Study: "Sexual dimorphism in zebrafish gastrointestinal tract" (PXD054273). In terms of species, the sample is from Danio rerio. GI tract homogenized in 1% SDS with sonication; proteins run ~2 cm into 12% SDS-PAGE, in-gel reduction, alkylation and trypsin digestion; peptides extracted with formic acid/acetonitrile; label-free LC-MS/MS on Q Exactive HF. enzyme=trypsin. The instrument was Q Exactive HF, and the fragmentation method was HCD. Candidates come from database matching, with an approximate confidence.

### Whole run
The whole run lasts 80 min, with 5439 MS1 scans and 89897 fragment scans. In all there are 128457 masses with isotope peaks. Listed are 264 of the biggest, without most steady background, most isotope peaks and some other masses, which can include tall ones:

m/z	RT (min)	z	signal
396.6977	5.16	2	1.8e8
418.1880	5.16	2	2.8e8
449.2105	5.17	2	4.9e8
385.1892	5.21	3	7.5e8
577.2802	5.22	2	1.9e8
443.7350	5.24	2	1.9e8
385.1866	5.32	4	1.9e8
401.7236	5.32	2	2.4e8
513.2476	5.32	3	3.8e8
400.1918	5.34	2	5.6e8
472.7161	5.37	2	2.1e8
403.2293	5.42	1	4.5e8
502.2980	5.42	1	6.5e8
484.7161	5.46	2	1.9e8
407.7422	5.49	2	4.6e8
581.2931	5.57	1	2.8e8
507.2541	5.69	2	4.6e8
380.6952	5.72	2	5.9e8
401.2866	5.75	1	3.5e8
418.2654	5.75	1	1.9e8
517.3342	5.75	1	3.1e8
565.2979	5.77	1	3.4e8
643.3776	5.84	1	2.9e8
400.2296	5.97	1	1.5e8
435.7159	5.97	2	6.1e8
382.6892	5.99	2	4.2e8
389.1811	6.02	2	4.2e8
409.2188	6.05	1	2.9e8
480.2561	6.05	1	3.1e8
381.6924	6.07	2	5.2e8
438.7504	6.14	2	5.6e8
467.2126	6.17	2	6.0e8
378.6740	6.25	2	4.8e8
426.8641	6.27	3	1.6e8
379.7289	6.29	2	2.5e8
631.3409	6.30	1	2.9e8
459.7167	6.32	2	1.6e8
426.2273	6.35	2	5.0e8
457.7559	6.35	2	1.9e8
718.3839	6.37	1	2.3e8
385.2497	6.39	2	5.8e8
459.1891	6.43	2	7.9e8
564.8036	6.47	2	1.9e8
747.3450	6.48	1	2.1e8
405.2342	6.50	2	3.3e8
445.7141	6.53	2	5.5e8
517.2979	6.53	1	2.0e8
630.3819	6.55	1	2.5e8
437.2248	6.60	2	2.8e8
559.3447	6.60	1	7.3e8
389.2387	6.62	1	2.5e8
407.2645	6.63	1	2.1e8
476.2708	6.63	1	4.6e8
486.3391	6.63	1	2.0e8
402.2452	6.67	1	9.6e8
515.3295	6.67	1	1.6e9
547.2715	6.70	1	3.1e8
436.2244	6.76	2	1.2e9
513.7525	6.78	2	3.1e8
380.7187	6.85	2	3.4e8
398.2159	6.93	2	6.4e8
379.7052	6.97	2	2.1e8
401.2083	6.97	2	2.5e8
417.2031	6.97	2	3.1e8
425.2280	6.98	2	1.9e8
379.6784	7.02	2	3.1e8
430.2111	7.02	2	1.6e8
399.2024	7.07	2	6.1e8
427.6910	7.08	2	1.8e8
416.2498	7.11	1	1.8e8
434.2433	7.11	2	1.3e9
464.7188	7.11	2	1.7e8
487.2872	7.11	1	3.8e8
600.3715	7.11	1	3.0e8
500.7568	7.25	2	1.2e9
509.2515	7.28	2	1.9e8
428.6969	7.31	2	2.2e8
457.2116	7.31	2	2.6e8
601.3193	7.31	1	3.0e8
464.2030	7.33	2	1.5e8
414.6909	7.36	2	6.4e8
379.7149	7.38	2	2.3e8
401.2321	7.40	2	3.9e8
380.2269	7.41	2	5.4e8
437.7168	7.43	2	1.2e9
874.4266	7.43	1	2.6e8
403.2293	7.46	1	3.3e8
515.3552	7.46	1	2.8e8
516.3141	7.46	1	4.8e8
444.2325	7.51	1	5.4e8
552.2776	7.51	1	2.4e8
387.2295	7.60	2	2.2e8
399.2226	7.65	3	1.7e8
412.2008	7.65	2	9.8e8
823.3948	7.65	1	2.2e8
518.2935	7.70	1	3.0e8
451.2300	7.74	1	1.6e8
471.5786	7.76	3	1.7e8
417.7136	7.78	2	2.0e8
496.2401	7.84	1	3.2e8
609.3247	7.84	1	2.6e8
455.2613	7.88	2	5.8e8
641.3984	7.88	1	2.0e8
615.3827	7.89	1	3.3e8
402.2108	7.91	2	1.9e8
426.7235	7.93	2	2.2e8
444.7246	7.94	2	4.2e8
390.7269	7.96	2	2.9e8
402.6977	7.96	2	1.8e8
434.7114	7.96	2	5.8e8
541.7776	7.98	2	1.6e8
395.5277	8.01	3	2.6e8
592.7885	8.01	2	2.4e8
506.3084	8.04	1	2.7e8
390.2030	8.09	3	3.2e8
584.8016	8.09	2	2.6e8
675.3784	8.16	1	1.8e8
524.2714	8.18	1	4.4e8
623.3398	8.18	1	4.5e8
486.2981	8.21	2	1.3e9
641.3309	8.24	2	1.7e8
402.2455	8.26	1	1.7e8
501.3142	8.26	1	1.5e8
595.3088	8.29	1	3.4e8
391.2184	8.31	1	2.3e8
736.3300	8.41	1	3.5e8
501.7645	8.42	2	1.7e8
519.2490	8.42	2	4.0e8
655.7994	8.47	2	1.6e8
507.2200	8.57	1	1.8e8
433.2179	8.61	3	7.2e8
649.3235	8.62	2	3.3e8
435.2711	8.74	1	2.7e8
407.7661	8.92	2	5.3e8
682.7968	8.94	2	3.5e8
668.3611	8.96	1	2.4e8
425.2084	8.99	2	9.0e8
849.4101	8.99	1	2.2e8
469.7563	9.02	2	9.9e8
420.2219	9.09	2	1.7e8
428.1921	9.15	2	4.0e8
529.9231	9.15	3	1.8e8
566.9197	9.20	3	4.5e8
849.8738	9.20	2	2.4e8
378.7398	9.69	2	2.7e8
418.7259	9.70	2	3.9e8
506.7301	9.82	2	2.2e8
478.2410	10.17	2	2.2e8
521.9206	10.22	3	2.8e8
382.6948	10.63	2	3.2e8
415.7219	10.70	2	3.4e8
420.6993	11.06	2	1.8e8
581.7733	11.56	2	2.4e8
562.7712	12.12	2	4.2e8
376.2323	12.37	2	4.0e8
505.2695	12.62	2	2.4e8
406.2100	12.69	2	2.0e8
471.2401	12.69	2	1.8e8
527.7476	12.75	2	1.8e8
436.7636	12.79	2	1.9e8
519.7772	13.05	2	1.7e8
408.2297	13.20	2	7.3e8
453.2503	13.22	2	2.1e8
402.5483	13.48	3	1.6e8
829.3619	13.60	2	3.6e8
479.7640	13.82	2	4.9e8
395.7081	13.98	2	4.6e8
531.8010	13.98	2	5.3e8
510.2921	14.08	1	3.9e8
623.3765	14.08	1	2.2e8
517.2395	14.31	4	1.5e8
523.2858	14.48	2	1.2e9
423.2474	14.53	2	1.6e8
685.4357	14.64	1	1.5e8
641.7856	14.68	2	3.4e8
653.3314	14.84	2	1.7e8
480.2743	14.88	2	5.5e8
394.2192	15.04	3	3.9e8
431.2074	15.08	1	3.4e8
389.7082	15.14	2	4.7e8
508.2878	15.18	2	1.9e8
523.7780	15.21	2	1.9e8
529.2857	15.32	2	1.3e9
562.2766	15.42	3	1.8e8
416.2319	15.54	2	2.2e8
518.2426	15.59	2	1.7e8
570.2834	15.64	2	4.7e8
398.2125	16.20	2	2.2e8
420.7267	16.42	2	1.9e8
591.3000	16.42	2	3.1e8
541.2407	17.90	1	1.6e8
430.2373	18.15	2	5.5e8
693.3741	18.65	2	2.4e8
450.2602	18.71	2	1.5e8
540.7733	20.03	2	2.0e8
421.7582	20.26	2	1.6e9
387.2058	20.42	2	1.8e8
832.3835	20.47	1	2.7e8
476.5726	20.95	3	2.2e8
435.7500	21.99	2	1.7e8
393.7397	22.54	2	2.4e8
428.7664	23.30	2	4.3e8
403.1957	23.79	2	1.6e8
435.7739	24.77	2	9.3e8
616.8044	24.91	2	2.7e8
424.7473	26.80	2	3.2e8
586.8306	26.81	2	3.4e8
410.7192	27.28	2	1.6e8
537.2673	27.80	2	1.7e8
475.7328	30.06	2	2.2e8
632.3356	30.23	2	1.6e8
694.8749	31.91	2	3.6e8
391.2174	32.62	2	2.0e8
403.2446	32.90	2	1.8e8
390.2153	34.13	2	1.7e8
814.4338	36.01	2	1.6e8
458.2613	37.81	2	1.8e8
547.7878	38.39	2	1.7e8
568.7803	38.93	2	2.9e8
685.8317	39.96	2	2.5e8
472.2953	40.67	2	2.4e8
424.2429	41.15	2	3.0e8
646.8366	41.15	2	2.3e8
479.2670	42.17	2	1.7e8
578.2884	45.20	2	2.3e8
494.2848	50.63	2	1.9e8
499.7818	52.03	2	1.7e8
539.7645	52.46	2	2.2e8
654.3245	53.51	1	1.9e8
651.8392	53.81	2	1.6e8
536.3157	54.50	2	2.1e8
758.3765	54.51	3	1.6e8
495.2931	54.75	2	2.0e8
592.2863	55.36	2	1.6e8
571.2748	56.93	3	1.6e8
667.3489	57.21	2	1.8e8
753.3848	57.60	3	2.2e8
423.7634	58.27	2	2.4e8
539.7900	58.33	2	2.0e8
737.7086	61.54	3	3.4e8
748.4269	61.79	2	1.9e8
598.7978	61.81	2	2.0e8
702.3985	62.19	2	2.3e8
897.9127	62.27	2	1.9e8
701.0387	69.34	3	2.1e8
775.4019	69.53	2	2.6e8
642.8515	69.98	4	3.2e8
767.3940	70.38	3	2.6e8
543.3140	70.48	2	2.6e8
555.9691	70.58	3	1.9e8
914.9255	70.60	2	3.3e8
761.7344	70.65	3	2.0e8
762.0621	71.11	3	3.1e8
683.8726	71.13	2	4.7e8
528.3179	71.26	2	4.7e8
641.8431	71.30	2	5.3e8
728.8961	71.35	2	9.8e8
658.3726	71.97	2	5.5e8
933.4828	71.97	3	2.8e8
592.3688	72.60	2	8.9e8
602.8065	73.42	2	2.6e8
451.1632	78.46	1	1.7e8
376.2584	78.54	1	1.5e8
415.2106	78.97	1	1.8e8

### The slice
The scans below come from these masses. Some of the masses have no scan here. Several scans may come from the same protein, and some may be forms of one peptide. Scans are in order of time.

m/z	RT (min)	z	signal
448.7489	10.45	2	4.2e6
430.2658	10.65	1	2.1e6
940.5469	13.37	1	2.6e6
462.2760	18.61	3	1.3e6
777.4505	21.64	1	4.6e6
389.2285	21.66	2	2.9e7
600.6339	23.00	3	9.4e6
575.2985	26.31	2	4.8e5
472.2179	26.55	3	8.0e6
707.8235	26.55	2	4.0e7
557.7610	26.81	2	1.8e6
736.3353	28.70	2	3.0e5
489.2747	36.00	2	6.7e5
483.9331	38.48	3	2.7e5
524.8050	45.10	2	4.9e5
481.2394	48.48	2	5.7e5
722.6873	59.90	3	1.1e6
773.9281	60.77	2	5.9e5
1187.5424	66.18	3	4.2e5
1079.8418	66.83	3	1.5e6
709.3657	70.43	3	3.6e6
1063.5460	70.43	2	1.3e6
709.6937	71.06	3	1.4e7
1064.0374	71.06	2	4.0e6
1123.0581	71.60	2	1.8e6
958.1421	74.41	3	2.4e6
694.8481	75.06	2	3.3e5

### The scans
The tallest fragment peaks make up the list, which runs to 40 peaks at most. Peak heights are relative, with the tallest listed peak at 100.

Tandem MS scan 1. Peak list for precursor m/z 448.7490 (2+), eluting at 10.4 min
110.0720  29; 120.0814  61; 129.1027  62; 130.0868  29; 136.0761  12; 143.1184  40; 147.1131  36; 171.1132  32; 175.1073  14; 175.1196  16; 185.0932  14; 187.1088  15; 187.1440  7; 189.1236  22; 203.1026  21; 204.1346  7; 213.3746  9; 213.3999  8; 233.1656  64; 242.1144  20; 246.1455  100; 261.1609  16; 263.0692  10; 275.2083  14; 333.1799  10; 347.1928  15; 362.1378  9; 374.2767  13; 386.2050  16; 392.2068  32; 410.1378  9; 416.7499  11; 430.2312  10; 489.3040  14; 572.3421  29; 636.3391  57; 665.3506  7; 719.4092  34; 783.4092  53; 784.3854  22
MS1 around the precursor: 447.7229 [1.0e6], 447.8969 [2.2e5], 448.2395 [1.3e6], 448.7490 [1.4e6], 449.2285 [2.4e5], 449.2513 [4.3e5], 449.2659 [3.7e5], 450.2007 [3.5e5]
Assignments:
- immonium F, 120.0814
- y(1)-H2O, 129.1027
- y(1)-NH3, 130.0868
- y(1), 147.1131
- a(2), 233.1656
- b(2), 261.1609
- y(2), 275.2083
- internal M[Oxidation]DV, 362.1378
- y(3), 374.2767
- y(6)^2, 392.2068
- internal FM[Oxidation]D, 410.1378
- precursor-CH4SO^2, 416.7499
- y(4), 489.3040
- y(5)-CH4SO, 572.3421
- y(5), 636.3391
- y(6)-CH4SO, 719.4092
- y(6), 783.4092
Top candidate: LFM[Oxidation]DVKK 0.99
Source protein: Carboxypeptidase (ctsa, Q6PHJ3)

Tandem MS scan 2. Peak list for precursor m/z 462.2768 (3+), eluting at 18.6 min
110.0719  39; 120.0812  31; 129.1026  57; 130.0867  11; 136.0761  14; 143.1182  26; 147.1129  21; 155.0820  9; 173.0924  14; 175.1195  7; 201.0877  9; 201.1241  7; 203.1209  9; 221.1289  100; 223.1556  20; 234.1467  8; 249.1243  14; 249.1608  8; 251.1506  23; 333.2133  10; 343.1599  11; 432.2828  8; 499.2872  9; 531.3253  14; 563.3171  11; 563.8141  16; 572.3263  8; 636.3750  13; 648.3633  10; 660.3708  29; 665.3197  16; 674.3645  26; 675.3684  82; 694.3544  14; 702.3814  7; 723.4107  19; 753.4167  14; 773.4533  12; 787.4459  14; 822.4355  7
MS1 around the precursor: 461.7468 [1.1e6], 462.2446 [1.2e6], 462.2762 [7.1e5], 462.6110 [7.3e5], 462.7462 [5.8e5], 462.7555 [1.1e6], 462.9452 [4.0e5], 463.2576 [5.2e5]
Assignments:
- y(1)-H2O, 129.1026
- y(1)-NH3, 130.0867
- y(1), 147.1129
- b(4), 499.2872
- y(4), 531.3253
- y(9)-H2O^2, 563.3171
- y(9)-NH3^2, 563.8141
- y(9)^2, 572.3263
- y(10)^2, 636.3750
- y(5), 660.3708
- y(6), 773.4533
Top candidate: IKQELLEEVRK 0.99
Source protein: Vasodilator-stimulated phosphoprotein (vaspb, Q1LVK6)

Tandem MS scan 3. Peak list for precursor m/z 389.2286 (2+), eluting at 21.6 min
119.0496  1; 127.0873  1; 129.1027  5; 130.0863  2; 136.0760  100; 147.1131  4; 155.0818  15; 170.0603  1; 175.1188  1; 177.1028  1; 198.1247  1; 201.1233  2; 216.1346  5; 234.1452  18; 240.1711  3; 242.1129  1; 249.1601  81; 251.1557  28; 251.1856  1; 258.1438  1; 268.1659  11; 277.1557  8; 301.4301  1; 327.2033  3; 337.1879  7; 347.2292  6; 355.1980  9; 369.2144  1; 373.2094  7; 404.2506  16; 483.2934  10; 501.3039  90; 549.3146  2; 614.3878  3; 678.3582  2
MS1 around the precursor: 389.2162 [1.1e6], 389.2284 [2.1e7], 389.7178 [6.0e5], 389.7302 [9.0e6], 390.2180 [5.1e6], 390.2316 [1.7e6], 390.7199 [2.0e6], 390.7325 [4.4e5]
Assignments:
- internal PG-CO, 127.0873
- y(1)-H2O, 129.1027
- y(1)-NH3, 130.0863
- immonium Y, 136.0760
- y(1), 147.1131
- internal PG, 155.0818
- internal LS, 201.1233
- y(2)-H2O, 216.1346
- y(2), 234.1452
- a(2), 249.1601
- y(5)^2, 251.1557
- internal GLS, 258.1438
- internal LPG, 268.1659
- b(2), 277.1557
- y(3), 347.2292
- internal PGLS, 355.1980
- y(4), 404.2506
- y(5)-H2O, 483.2934
- y(5), 501.3039
- y(6), 614.3878
Top candidate: YLPGLSK 0.99
Source protein: Carboxypeptidase (ctsa, Q6PHJ3)

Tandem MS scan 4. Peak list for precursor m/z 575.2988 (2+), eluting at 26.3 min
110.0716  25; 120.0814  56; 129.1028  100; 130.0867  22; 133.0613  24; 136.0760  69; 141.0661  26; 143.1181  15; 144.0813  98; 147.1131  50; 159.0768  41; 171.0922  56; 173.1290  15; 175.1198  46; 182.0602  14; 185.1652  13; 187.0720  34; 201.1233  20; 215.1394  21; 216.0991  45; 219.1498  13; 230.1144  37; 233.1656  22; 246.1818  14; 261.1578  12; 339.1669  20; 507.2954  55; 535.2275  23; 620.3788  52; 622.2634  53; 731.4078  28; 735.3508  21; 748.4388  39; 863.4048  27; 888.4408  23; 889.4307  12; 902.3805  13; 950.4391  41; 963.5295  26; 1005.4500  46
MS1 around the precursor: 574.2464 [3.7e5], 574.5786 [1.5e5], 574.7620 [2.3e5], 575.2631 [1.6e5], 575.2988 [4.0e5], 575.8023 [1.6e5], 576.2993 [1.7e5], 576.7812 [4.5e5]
Assignments:
- immonium F, 120.0814
- y(1)-H2O, 129.1028
- y(1)-NH3, 130.0867
- y(1), 147.1131
- a(2), 159.0768
- b(2), 187.0720
- y(2), 246.1818
- y(5), 507.2954
- y(6), 620.3788
- y(7)-NH3, 731.4078
- y(7), 748.4388
- y(9), 963.5295
Top candidate: GESQQIGGFVK 0.99
Source protein: Carboxypeptidase (ctsa, Q6PHJ3)

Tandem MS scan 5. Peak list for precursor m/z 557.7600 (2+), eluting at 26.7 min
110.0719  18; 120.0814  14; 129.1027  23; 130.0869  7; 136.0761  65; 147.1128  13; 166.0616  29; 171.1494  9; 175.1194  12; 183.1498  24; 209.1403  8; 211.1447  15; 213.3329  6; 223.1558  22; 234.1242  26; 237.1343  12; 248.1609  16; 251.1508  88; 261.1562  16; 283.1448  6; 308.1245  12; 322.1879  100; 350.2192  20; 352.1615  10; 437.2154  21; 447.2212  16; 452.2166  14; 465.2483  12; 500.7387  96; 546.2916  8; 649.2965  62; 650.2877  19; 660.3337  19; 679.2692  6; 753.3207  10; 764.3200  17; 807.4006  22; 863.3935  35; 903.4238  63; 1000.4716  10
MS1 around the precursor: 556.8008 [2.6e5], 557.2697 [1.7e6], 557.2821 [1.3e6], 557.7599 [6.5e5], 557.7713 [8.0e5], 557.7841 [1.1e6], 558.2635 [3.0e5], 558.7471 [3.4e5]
Assignments:
- immonium F, 120.0814
- y(1)-H2O, 129.1027
- y(1)-NH3, 130.0869
- immonium Y, 136.0761
- y(1), 147.1128
- y(2), 261.1562
- b(3), 308.1245
- y(4), 447.2212
- y(5), 546.2916
- y(6), 660.3337
- y(7), 807.4006
Top candidate: SGYFNVADNK 0.95
Source protein: Carboxypeptidase (ctsa, Q6PHJ3)

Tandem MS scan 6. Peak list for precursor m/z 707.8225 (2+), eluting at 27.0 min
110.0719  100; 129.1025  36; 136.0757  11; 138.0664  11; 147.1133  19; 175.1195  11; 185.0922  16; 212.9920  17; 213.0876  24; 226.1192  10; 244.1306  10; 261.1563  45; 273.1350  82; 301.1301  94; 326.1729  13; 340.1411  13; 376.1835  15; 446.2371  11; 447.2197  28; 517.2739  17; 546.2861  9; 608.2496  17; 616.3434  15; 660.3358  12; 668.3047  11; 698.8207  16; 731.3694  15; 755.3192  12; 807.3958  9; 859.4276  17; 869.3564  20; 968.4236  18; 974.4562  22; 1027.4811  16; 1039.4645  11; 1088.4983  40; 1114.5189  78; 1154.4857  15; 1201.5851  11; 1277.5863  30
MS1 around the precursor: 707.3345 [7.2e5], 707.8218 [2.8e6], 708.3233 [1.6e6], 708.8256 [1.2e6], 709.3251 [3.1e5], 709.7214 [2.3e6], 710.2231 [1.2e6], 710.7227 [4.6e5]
Relative to scan 5, the neutral mass is about 300.12 Da heavier. Shared peaks include that scan's y(1), y(2), y(4), y(5), y(6) and y(7). Moved by the same mass: that scan's b(3) to 608.2496 (b(5) here).
Assignments:
- immonium H, 110.0719
- y(1)-H2O, 129.1025
- immonium Y, 136.0757
- y(1), 147.1133
- y(2)-NH3, 244.1306
- y(2), 261.1563
- a(2), 273.1350
- b(2), 301.1301
- y(3), 376.1835
- y(4), 447.2197
- y(5), 546.2861
- b(5), 608.2496
- y(6), 660.3358
- precursor-H2O^2, 698.8207
- b(6), 755.3192
- y(7), 807.3958
- b(7), 869.3564
- b(8), 968.4236
- y(9), 1027.4811
- b(9), 1039.4645
- y(10), 1114.5189
- b(10), 1154.4857
- y(11), 1277.5863
Top candidate: HYSGYFNVADNK 0.99
Source protein: Carboxypeptidase (ctsa, Q6PHJ3)

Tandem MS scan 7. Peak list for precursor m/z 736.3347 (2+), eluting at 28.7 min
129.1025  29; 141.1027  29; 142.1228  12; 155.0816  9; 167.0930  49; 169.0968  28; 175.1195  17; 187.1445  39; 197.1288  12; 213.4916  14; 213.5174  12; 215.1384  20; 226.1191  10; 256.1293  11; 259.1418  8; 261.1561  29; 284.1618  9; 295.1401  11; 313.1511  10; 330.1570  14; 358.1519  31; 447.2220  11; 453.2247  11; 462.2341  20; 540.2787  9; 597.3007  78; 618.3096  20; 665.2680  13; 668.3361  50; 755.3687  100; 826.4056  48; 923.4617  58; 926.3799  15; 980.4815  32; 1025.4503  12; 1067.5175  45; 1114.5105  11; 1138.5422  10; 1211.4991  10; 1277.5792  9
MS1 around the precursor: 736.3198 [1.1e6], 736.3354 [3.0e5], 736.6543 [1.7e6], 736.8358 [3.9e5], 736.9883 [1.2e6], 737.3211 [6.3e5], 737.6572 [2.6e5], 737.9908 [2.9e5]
Relative to scan 6, this peptide measures about 57.02 Da heavier. Shared peaks include scan 6's y(2), y(4), y(10) and y(11). Shifted by that mass: scan 6's b(2) to 358.1519, b(5) to 665.2680, b(7) to 926.3799, b(8) to 1025.4503.
Assignments:
- y(1)-H2O, 129.1025
- a(1), 167.0930
- y(2), 261.1561
- a(2), 330.1570
- b(2), 358.1519
- y(4), 447.2220
- b(5), 665.2680
- b(7), 926.3799
- b(8), 1025.4503
- y(10), 1114.5105
- y(11), 1277.5792
Top candidate: H[Carbamidomethyl]YSGYFNVADNK 0.80; or [Carbamidomethyl]-HYSGYFNVADNK 0.10
The doubt is over which residue is modified.
Source protein: Carboxypeptidase (ctsa, Q6PHJ3)

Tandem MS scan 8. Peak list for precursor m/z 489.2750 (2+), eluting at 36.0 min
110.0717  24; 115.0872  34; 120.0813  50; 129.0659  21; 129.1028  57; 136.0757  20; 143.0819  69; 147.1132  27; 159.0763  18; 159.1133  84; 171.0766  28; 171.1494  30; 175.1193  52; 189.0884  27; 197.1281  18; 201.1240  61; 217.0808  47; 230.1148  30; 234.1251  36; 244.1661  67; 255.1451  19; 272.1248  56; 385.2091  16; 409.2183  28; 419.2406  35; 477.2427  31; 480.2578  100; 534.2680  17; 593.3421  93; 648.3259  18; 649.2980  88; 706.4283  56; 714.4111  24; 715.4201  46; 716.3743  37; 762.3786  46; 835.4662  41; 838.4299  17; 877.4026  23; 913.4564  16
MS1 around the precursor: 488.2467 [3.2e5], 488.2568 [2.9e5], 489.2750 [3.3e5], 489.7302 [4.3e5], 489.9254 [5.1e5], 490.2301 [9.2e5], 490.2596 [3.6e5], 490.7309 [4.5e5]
Assignments:
- a(2), 115.0872
- immonium Y, 136.0757
- b(2), 143.0819
- y(1), 175.1193
- b(3), 272.1248
- b(4), 385.2091
- y(3), 409.2183
- y(4), 480.2578
- y(5), 593.3421
- y(6), 706.4283
- y(7), 835.4662
Top candidate: AAELLAAYR 0.99
Source protein: Charged multivesicular body protein 7 (chmp7, Q6PBQ2)

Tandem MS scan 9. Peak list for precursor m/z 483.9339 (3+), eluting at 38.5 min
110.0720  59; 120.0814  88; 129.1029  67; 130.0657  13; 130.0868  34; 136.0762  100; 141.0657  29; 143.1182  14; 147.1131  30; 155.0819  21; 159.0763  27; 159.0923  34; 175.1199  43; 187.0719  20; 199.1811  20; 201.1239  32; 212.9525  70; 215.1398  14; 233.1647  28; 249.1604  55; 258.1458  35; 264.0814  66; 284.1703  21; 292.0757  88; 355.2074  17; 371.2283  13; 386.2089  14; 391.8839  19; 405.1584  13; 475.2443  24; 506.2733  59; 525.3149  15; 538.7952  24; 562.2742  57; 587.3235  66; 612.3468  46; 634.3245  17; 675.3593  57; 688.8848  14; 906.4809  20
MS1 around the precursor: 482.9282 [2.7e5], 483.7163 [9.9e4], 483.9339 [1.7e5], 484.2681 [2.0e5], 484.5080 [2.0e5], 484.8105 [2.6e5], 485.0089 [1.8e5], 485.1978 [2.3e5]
Assignments:
- immonium F, 120.0814
- immonium Y, 136.0762
- y(1), 175.1199
- a(2), 249.1604
- internal GLS, 258.1458
- y(10)^3, 391.8839
- y(4), 506.2733
- y(9)^2, 538.7952
- y(10)^2, 587.3235
- y(5), 634.3245
- y(7), 906.4809
Top candidate: YLPGLSK[Carbamidomethyl]QPSFR 0.75
Source protein: Carboxypeptidase (ctsa, Q6PHJ3), if the peptide is right

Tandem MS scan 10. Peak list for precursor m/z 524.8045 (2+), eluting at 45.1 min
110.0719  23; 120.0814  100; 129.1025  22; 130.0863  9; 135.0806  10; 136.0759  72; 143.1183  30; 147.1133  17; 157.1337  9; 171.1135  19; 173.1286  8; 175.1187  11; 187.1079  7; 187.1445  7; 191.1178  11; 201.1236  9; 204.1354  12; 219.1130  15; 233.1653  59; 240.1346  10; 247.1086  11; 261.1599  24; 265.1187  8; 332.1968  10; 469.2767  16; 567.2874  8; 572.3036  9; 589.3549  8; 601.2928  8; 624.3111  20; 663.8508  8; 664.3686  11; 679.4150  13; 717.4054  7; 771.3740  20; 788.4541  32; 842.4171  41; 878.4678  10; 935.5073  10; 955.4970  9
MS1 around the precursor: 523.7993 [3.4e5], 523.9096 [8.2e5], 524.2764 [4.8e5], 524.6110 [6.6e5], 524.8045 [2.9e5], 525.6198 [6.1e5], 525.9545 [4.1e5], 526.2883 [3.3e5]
Assignments:
- immonium F, 120.0814
- y(1)-H2O, 129.1025
- y(1)-NH3, 130.0863
- y(1), 147.1133
- a(2), 233.1653
- b(2), 261.1599
- b(3), 332.1968
- y(5), 589.3549
- y(6), 717.4054
- y(7), 788.4541
- y(8), 935.5073
Top candidate: LFAQLETVK 0.99
Source protein: Charged multivesicular body protein 7 (chmp7, Q6PBQ2)

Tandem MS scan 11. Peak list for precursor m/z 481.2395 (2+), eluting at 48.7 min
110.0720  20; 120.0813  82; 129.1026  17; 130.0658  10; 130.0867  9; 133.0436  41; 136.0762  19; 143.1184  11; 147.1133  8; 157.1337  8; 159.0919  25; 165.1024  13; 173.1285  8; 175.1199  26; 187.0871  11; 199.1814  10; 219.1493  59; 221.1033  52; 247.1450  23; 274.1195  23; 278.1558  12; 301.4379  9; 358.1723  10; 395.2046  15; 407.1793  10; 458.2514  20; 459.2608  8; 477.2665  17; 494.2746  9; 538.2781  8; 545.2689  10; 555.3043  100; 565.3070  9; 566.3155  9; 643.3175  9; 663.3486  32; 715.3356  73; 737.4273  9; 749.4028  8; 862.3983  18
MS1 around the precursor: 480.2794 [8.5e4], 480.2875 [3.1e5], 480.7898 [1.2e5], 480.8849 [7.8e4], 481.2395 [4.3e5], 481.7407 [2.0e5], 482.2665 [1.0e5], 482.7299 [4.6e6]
Assignments:
- immonium F, 120.0813
- immonium C(cam), 133.0436
- immonium W, 159.0919
- y(1), 175.1199
- a(2), 219.1493
- b(2), 247.1450
- y(4)^2, 278.1558
- y(5)^2, 358.1723
- b(3), 407.1793
- y(3), 458.2514
- y(4)-NH3, 538.2781
- y(4), 555.3043
- y(5), 715.3356
- y(6), 862.3983
Top candidate: VFC[Carbamidomethyl]PPWR 0.99
Source protein: Complement factor I (cfi, A0AC58IMY0)

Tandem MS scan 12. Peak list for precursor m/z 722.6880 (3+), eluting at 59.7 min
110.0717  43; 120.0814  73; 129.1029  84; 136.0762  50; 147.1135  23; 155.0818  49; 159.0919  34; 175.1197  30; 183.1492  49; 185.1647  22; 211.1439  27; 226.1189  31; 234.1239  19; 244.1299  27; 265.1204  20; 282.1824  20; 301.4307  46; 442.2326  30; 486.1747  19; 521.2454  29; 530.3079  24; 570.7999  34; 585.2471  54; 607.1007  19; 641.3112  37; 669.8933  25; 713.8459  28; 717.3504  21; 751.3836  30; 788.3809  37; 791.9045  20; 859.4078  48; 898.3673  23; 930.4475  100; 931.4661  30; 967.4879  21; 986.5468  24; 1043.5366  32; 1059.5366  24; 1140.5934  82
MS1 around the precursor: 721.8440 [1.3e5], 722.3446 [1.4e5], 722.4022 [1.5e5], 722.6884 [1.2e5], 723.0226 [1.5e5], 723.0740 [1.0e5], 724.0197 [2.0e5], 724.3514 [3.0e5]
Assignments:
- immonium H, 110.0717
- immonium F, 120.0814
- y(1), 175.1197
- internal PI-CO, 183.1492
- internal PI, 211.1439
- internal DK, 244.1299
- internal PIA, 282.1824
- internal PTDK, 442.2326
- b(5), 486.1747
- b(6)-CH4SO, 521.2454
- y(10)^2, 570.7999
- b(6), 585.2471
- y(5), 641.3112
- y(6), 788.3809
- y(7), 859.4078
- b(9), 898.3673
- y(8), 930.4475
- y(9), 1043.5366
- y(10), 1140.5934
Top candidate: GSGHM[Oxidation]VPTDKPIAAFTMFSR 0.99
Source protein: Carboxypeptidase (ctsa, Q6PHJ3)

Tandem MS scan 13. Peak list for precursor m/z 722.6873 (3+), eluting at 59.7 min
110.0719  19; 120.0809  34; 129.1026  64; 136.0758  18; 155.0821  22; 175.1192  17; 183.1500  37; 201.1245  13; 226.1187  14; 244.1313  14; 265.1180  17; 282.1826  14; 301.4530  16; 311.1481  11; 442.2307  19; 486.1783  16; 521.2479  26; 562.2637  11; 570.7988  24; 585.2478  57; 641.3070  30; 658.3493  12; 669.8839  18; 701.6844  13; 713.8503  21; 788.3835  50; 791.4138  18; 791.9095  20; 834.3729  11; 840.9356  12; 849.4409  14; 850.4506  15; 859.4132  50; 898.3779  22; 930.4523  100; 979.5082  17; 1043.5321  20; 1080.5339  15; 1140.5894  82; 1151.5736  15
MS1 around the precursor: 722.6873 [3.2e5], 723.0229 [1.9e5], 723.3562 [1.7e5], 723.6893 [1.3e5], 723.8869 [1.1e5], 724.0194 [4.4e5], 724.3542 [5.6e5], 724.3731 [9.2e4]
Same precursor as scan 12 and at about the same time. Shared peaks include scan 12's y(1), y(5), y(6), y(7), y(8), y(9), y(10) and y(10)^2.
Assignments:
- immonium H, 110.0719
- immonium F, 120.0809
- y(1), 175.1192
- internal DK, 244.1313
- internal PIA, 282.1826
- internal PTDK, 442.2307
- b(5), 486.1783
- b(6)-CH4SO, 521.2479
- b(11)^2, 562.2637
- y(10)^2, 570.7988
- b(6), 585.2478
- y(5), 641.3070
- y(6), 788.3835
- y(14)^2, 791.4138
- y(14)^2 M+1, 791.9095
- b(9)-CH4SO, 834.3729
- y(15)^2, 840.9356
- y(7), 859.4132
- b(9), 898.3779
- y(8), 930.4523
- y(9), 1043.5321
- y(10), 1140.5894
Top candidate: GSGHM[Oxidation]VPTDKPIAAFTMFSR 0.99
Source protein: Carboxypeptidase (ctsa, Q6PHJ3)

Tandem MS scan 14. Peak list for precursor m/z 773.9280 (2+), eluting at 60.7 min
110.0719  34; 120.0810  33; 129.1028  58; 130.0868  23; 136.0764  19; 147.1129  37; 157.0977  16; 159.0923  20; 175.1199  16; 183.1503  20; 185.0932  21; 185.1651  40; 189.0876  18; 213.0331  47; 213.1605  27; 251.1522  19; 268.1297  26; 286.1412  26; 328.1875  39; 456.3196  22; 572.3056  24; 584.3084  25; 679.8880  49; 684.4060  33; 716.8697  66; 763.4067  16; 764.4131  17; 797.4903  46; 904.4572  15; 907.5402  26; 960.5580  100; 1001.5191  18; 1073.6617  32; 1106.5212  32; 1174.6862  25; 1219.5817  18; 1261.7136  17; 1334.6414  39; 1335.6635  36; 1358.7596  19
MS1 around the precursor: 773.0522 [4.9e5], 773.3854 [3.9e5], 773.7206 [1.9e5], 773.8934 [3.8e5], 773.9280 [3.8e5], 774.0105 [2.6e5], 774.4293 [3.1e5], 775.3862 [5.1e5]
Assignments:
- y(1)-H2O, 129.1028
- y(1)-NH3, 130.0868
- immonium Y, 136.0764
- y(1), 147.1129
- b(2), 189.0876
- b(3)-H2O, 268.1297
- b(3), 286.1412
- y(4), 456.3196
- y(12)^2, 679.8880
- y(6), 684.4060
- y(7), 797.4903
- y(8), 960.5580
- y(10), 1174.6862
- y(11), 1261.7136
- y(12), 1358.7596
Top candidate: STPSTLYLNNPLVK 0.99
Source protein: Carboxypeptidase (ctsa, Q6PHJ3)

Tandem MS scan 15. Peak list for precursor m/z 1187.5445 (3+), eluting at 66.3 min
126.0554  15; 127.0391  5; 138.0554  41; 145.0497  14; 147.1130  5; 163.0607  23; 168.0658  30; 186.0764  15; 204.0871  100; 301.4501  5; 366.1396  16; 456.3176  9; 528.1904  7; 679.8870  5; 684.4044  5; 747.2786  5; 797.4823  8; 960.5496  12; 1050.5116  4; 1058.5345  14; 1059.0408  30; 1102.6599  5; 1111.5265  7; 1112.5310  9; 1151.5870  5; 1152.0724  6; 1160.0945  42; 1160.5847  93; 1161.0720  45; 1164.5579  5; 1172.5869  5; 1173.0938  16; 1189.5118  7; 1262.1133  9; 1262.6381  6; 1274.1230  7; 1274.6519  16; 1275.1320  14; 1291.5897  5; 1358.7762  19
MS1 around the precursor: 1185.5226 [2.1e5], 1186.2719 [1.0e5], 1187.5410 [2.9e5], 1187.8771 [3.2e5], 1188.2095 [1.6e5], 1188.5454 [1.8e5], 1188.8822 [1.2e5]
Assignments:
- HexNAc fragment oxonium, 138.0554
- y(1), 147.1130
- HexNAc-2H2O oxonium, 168.0658
- HexNAc-H2O oxonium, 186.0764
- HexNAc oxonium, 204.0871
- HexHexNAc oxonium, 366.1396
- y(4), 456.3176
- Hex2HexNAc oxonium, 528.1904
- y(12)^2, 679.8870
- y(6), 684.4044
- y(7), 797.4823
- y(8), 960.5496
- y(19)^2, 1058.5345
- y(19)^2 M+1, 1059.0408
- Y0^2, 1172.5869
- Y1^2, 1274.1230
- y(12), 1358.7762
Top candidate: LDPPC[Carbamidomethyl]TN[Glycan:HexNAc2Hex5]STPSTLYLNNPLVK 0.90
Source protein: Carboxypeptidase (ctsa, Q6PHJ3)

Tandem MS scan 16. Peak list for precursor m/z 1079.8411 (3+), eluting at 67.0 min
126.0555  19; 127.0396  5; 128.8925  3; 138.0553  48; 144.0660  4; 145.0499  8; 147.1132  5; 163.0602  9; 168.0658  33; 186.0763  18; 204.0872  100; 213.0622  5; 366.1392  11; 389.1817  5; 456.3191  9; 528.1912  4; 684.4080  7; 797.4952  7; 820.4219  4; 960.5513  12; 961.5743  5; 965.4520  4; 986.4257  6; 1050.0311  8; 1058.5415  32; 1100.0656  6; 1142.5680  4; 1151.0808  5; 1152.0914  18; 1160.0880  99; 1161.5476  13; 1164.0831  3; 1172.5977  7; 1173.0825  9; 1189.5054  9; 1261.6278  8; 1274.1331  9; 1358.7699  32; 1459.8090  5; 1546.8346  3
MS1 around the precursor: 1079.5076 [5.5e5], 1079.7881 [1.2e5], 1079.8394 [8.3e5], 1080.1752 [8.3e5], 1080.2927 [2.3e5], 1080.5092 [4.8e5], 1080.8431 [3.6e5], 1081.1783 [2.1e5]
Assignments:
- HexNAc fragment oxonium, 138.0553
- HexNAc fragment oxonium, 144.0660
- y(1), 147.1132
- HexNAc-2H2O oxonium, 168.0658
- HexNAc-H2O oxonium, 186.0763
- HexNAc oxonium, 204.0872
- HexHexNAc oxonium, 366.1392
- y(4), 456.3191
- Hex2HexNAc oxonium, 528.1912
- y(6), 684.4080
- y(7), 797.4952
- y(8), 960.5513
- b(9), 986.4257
- y(19)-NH3^2, 1050.0311
- y(19)^2, 1058.5415
- Y0^2, 1172.5977
- Y1^2, 1274.1331
- y(12), 1358.7699
- y(13), 1459.8090
- y(14), 1546.8346
Top candidate: LDPPC[Carbamidomethyl]TN[Glycan:HexNAc2Hex3]STPSTLYLNNPLVK picked at isotope +1 0.90
Source protein: Carboxypeptidase (ctsa, Q6PHJ3)

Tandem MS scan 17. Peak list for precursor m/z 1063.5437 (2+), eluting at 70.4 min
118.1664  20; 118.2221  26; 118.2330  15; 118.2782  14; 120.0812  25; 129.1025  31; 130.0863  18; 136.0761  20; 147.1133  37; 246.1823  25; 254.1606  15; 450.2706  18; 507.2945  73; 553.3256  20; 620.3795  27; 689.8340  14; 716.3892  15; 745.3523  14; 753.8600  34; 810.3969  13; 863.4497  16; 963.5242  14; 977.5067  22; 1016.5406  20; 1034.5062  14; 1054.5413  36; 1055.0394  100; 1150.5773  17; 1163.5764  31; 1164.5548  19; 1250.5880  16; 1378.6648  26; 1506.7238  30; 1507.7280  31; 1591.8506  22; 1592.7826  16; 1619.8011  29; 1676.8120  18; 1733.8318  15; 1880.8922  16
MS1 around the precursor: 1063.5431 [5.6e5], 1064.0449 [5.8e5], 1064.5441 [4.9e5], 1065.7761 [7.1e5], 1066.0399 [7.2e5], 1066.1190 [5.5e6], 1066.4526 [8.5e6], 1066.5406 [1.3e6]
Relative to scan 4, the neutral mass is about 976.49 Da heavier. The peaks in common include that scan's y(1), y(2), y(5), y(6) and y(9). Moved by the same mass: that scan's b(2) to 1163.5764 (b(9) here).
Assignments:
- immonium F, 120.0812
- y(1)-H2O, 129.1025
- y(1)-NH3, 130.0863
- immonium Y, 136.0761
- y(1), 147.1133
- y(2), 246.1823
- b(2), 254.1606
- y(4), 450.2706
- y(5), 507.2945
- b(4), 553.3256
- y(6), 620.3795
- b(11)^2, 689.8340
- b(5), 716.3892
- b(12)-NH3^2, 745.3523
- b(12)^2, 753.8600
- b(13)^2, 810.3969
- b(6), 863.4497
- y(9), 963.5242
- b(7), 977.5067
- b(8), 1034.5062
- precursor-H2O^2, 1054.5413
- precursor-NH3^2, 1055.0394
- b(9), 1163.5764
- b(10), 1250.5880
- b(11), 1378.6648
- b(12), 1506.7238
- b(12) M+1, 1507.7280
- b(13), 1619.8011
- b(14), 1676.8120
- b(15), 1733.8318
- b(16), 1880.8922
Top candidate: RPWIYFNGESQQIGGFVK 0.99
Source protein: Carboxypeptidase (ctsa, Q6PHJ3)

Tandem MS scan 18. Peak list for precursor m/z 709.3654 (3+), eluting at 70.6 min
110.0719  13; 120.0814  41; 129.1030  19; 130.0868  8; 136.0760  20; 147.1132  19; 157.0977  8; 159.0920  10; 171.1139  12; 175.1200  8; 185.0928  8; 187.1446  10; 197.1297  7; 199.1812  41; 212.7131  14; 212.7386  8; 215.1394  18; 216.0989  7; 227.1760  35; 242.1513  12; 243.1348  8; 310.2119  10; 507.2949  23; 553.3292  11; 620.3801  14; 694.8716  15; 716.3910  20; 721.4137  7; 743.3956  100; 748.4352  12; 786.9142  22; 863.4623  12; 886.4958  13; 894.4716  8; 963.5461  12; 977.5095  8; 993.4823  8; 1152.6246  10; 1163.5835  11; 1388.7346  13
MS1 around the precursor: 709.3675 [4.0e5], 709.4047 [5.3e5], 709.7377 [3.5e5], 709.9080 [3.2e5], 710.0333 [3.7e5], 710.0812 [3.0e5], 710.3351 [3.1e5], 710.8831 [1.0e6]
Same neutral mass as scan 17, in a different charge state and at about the same time. The peaks in common include scan 17's b(4), b(5), b(6), b(7), b(9), y(1), y(5) and y(6).
Assignments:
- immonium F, 120.0814
- y(1)-H2O, 129.1030
- y(1)-NH3, 130.0868
- immonium Y, 136.0760
- y(1), 147.1132
- immonium W, 159.0920
- y(3)^2, 197.1297
- y(5), 507.2949
- b(4), 553.3292
- y(6), 620.3801
- b(5), 716.3910
- y(7), 748.4352
- b(6), 863.4623
- b(7), 977.5095
- b(9), 1163.5835
Top candidate: RPWIYFNGESQQIGGFVK 0.99
Source protein: Carboxypeptidase (ctsa, Q6PHJ3)

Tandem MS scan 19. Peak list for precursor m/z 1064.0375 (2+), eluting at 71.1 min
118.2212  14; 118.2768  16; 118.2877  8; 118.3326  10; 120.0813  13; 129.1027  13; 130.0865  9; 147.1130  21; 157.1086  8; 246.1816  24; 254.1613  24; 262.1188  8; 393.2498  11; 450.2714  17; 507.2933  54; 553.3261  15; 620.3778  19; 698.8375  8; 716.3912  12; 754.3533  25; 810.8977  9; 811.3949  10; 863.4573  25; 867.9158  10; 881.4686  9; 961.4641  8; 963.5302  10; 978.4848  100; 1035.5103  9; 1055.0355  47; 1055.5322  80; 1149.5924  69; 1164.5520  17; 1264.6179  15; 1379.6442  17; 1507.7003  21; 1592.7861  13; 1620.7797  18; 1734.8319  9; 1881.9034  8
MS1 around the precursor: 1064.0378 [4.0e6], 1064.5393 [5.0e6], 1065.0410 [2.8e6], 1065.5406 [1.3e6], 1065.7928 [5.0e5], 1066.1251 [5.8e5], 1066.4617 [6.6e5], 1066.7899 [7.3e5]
Compared with scan 18, this peptide measures about 0.99 Da heavier. Shared peaks include scan 18's b(4), b(5), b(6), y(1), y(5) and y(6). Shifted by that mass: scan 18's b(7) to 978.4848, b(9) to 1164.5520.
Assignments:
- immonium F, 120.0813
- y(1)-H2O, 129.1027
- y(1)-NH3, 130.0865
- y(1), 147.1130
- y(2), 246.1816
- b(2), 254.1613
- internal GGF, 262.1188
- y(3), 393.2498
- y(4), 450.2714
- y(5), 507.2933
- b(4), 553.3261
- y(6), 620.3778
- b(5), 716.3912
- b(12)^2, 754.3533
- b(13)^2, 810.8977
- b(13)^2 M+1, 811.3949
- b(6), 863.4573
- b(15)^2, 867.9158
- b(7)-NH3, 961.4641
- y(9), 963.5302
- b(7), 978.4848
- b(8), 1035.5103
- precursor-H2O^2, 1055.0355
- precursor-NH3^2, 1055.5322
- y(11), 1149.5924
- b(9), 1164.5520
- y(12), 1264.6179
- b(11), 1379.6442
- b(12), 1507.7003
- a(13), 1592.7861
- b(13), 1620.7797
- b(15), 1734.8319
- b(16), 1881.9034
Top candidate: RPWIYFN[Deamidated]GESQQIGGFVK 0.99
Source protein: Carboxypeptidase (ctsa, Q6PHJ3)

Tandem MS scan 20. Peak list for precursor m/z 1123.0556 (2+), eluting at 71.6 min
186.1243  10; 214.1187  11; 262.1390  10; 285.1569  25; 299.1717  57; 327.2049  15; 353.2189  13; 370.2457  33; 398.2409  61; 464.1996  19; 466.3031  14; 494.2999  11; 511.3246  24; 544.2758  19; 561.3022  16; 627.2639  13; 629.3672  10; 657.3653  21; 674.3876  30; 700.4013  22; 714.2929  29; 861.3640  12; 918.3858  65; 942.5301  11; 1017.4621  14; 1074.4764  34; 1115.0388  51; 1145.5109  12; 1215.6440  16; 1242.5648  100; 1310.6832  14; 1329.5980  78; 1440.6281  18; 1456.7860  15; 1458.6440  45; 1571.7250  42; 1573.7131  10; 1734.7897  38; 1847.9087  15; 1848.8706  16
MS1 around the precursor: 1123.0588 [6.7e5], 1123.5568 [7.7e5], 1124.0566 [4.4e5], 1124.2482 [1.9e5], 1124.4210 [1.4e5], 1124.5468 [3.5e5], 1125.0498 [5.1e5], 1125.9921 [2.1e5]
Assignments:
- internal NV-CO, 186.1243
- internal NV, 214.1187
- y(2), 262.1390
- internal ANV, 285.1569
- b(3), 299.1717
- internal NVL, 327.2049
- a(4), 370.2457
- b(4), 398.2409
- y(4), 464.1996
- b(5)-NH3, 494.2999
- b(5), 511.3246
- y(5), 627.2639
- b(6)-NH3, 657.3653
- b(6), 674.3876
- y(6), 714.2929
- y(7), 861.3640
- y(8), 918.3858
- y(9), 1017.4621
- y(10), 1074.4764
- y(11), 1145.5109
- y(12), 1242.5648
- y(13), 1329.5980
- y(14)-H2O, 1440.6281
- y(14), 1458.6440
- y(15), 1571.7250
- y(16), 1734.7897
Top candidate: IANVLYLESPAGVGFSYSDDK 0.99
Source protein: Carboxypeptidase (ctsa, Q6PHJ3)

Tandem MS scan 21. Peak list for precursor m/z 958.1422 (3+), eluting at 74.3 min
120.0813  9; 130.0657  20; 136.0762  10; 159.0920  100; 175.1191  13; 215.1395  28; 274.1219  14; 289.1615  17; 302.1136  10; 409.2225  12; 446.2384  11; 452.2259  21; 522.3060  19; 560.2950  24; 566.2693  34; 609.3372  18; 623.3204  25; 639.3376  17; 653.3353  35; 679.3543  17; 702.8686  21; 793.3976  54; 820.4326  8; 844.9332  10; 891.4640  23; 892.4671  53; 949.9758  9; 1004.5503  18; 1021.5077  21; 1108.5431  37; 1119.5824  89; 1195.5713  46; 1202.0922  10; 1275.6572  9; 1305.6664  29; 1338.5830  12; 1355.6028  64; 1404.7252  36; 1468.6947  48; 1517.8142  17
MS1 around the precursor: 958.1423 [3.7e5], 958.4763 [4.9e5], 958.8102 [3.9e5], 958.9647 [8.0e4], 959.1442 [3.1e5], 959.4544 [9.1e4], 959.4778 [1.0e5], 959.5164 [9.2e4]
Assignments:
- immonium Y, 136.0762
- immonium W, 159.0920
- y(1), 175.1191
- internal IC[Carbamidomethyl], 274.1219
- y(2), 289.1615
- internal DW, 302.1136
- b(4), 409.2225
- b(9)^2, 446.2384
- y(3), 452.2259
- b(5), 522.3060
- b(11)^2, 560.2950
- y(4), 566.2693
- b(6), 609.3372
- b(12)^2, 653.3353
- y(5), 679.3543
- b(13)^2, 702.8686
- y(6), 793.3976
- b(8), 820.4326
- b(9), 891.4640
- y(7), 892.4671
- b(10), 1004.5503
- y(8), 1021.5077
- y(9), 1108.5431
- b(11), 1119.5824
- y(10), 1195.5713
- b(22)-H2O^2, 1202.0922
- b(12), 1305.6664
- y(11)-NH3, 1338.5830
- y(11), 1355.6028
- b(13), 1404.7252
- y(12), 1468.6947
- b(14), 1517.8142
Top candidate: SALHISPNALDWVIC[Carbamidomethyl]SSEVNLNYNR 0.99
Source protein: Carboxypeptidase (ctsa, Q6PHJ3)

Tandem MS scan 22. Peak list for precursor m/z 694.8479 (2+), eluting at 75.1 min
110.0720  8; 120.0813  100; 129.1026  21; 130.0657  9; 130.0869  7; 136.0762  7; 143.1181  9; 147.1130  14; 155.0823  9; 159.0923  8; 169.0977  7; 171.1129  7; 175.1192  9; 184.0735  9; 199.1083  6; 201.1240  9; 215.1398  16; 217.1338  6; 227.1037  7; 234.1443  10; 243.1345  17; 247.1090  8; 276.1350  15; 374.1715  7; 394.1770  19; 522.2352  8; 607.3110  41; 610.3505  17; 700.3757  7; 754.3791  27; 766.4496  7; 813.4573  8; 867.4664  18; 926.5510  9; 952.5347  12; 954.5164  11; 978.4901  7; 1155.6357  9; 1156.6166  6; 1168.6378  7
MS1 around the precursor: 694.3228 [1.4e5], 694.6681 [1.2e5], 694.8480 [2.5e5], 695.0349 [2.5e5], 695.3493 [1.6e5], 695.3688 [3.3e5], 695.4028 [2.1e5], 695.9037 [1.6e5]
Assignments:
- immonium F, 120.0813
- y(1)-H2O, 129.1026
- y(1)-NH3, 130.0869
- y(1), 147.1130
- internal PE-CO, 199.1083
- internal PE, 227.1037
- y(2), 234.1443
- b(2), 247.1090
- internal FQ, 276.1350
- internal FPE, 374.1715
- b(3), 394.1770
- b(4), 522.2352
- y(5), 607.3110
- y(6), 754.3791
- y(7), 867.4664
- y(8)-NH3, 978.4901
Top candidate: [Formyl]-AFFQLFPEFSK 0.90
Source protein: Carboxypeptidase (ctsa, Q6PHJ3)

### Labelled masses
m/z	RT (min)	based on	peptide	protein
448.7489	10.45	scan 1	LFM[Oxidation]DVKK	ctsa
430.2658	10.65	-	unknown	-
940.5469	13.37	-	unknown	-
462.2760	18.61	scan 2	IKQELLEEVRK	vaspb
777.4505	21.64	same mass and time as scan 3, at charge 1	YLPGLSK	ctsa
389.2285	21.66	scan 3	YLPGLSK	ctsa
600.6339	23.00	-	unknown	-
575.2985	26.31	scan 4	GESQQIGGFVK	ctsa
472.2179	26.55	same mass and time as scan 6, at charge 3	HYSGYFNVADNK	ctsa
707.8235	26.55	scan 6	HYSGYFNVADNK	ctsa
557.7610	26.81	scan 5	SGYFNVADNK	ctsa
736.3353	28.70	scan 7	H[Carbamidomethyl]YSGYFNVADNK (site uncertain)	ctsa
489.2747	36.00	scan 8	AAELLAAYR	chmp7
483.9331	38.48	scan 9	YLPGLSK[Carbamidomethyl]QPSFR (uncertain)	ctsa, if the peptide is right
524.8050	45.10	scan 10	LFAQLETVK	chmp7
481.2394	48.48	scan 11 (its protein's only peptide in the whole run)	VFC[Carbamidomethyl]PPWR	cfi (rests on one peptide)
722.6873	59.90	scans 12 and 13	GSGHM[Oxidation]VPTDKPIAAFTMFSR	ctsa
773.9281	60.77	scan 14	STPSTLYLNNPLVK	ctsa
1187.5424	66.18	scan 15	LDPPC[Carbamidomethyl]TN[Glycan:HexNAc2Hex5]STPSTLYLNNPLVK	ctsa
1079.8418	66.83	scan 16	LDPPC[Carbamidomethyl]TN[Glycan:HexNAc2Hex3]STPSTLYLNNPLVK picked at isotope +1	ctsa
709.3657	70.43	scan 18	RPWIYFNGESQQIGGFVK	ctsa
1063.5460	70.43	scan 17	RPWIYFNGESQQIGGFVK	ctsa
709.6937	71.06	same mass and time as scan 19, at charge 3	RPWIYFN[Deamidated]GESQQIGGFVK	ctsa
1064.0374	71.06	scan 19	RPWIYFN[Deamidated]GESQQIGGFVK	ctsa
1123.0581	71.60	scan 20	IANVLYLESPAGVGFSYSDDK	ctsa
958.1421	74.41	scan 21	SALHISPNALDWVIC[Carbamidomethyl]SSEVNLNYNR	ctsa
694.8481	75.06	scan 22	[Formyl]-AFFQLFPEFSK	ctsa

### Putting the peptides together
- Scans 1, 3, 4, 5, 6, 7, 12, 13, 14, 15, 16, 17, 18, 19, 20, 21 and 22: 12 peptides of Carboxypeptidase (ctsa, Q6PHJ3). These scans cover residues 26-32, 38-49, 109-129, 148-158, 319-371, 416-433 and 445-464 of its 471 residues. Scan 9 may belong here too.
- Scans 8 and 10: 2 peptides of Charged multivesicular body protein 7 (chmp7, Q6PBQ2). These scans cover residues 151-159 and 289-297 of its 457 residues.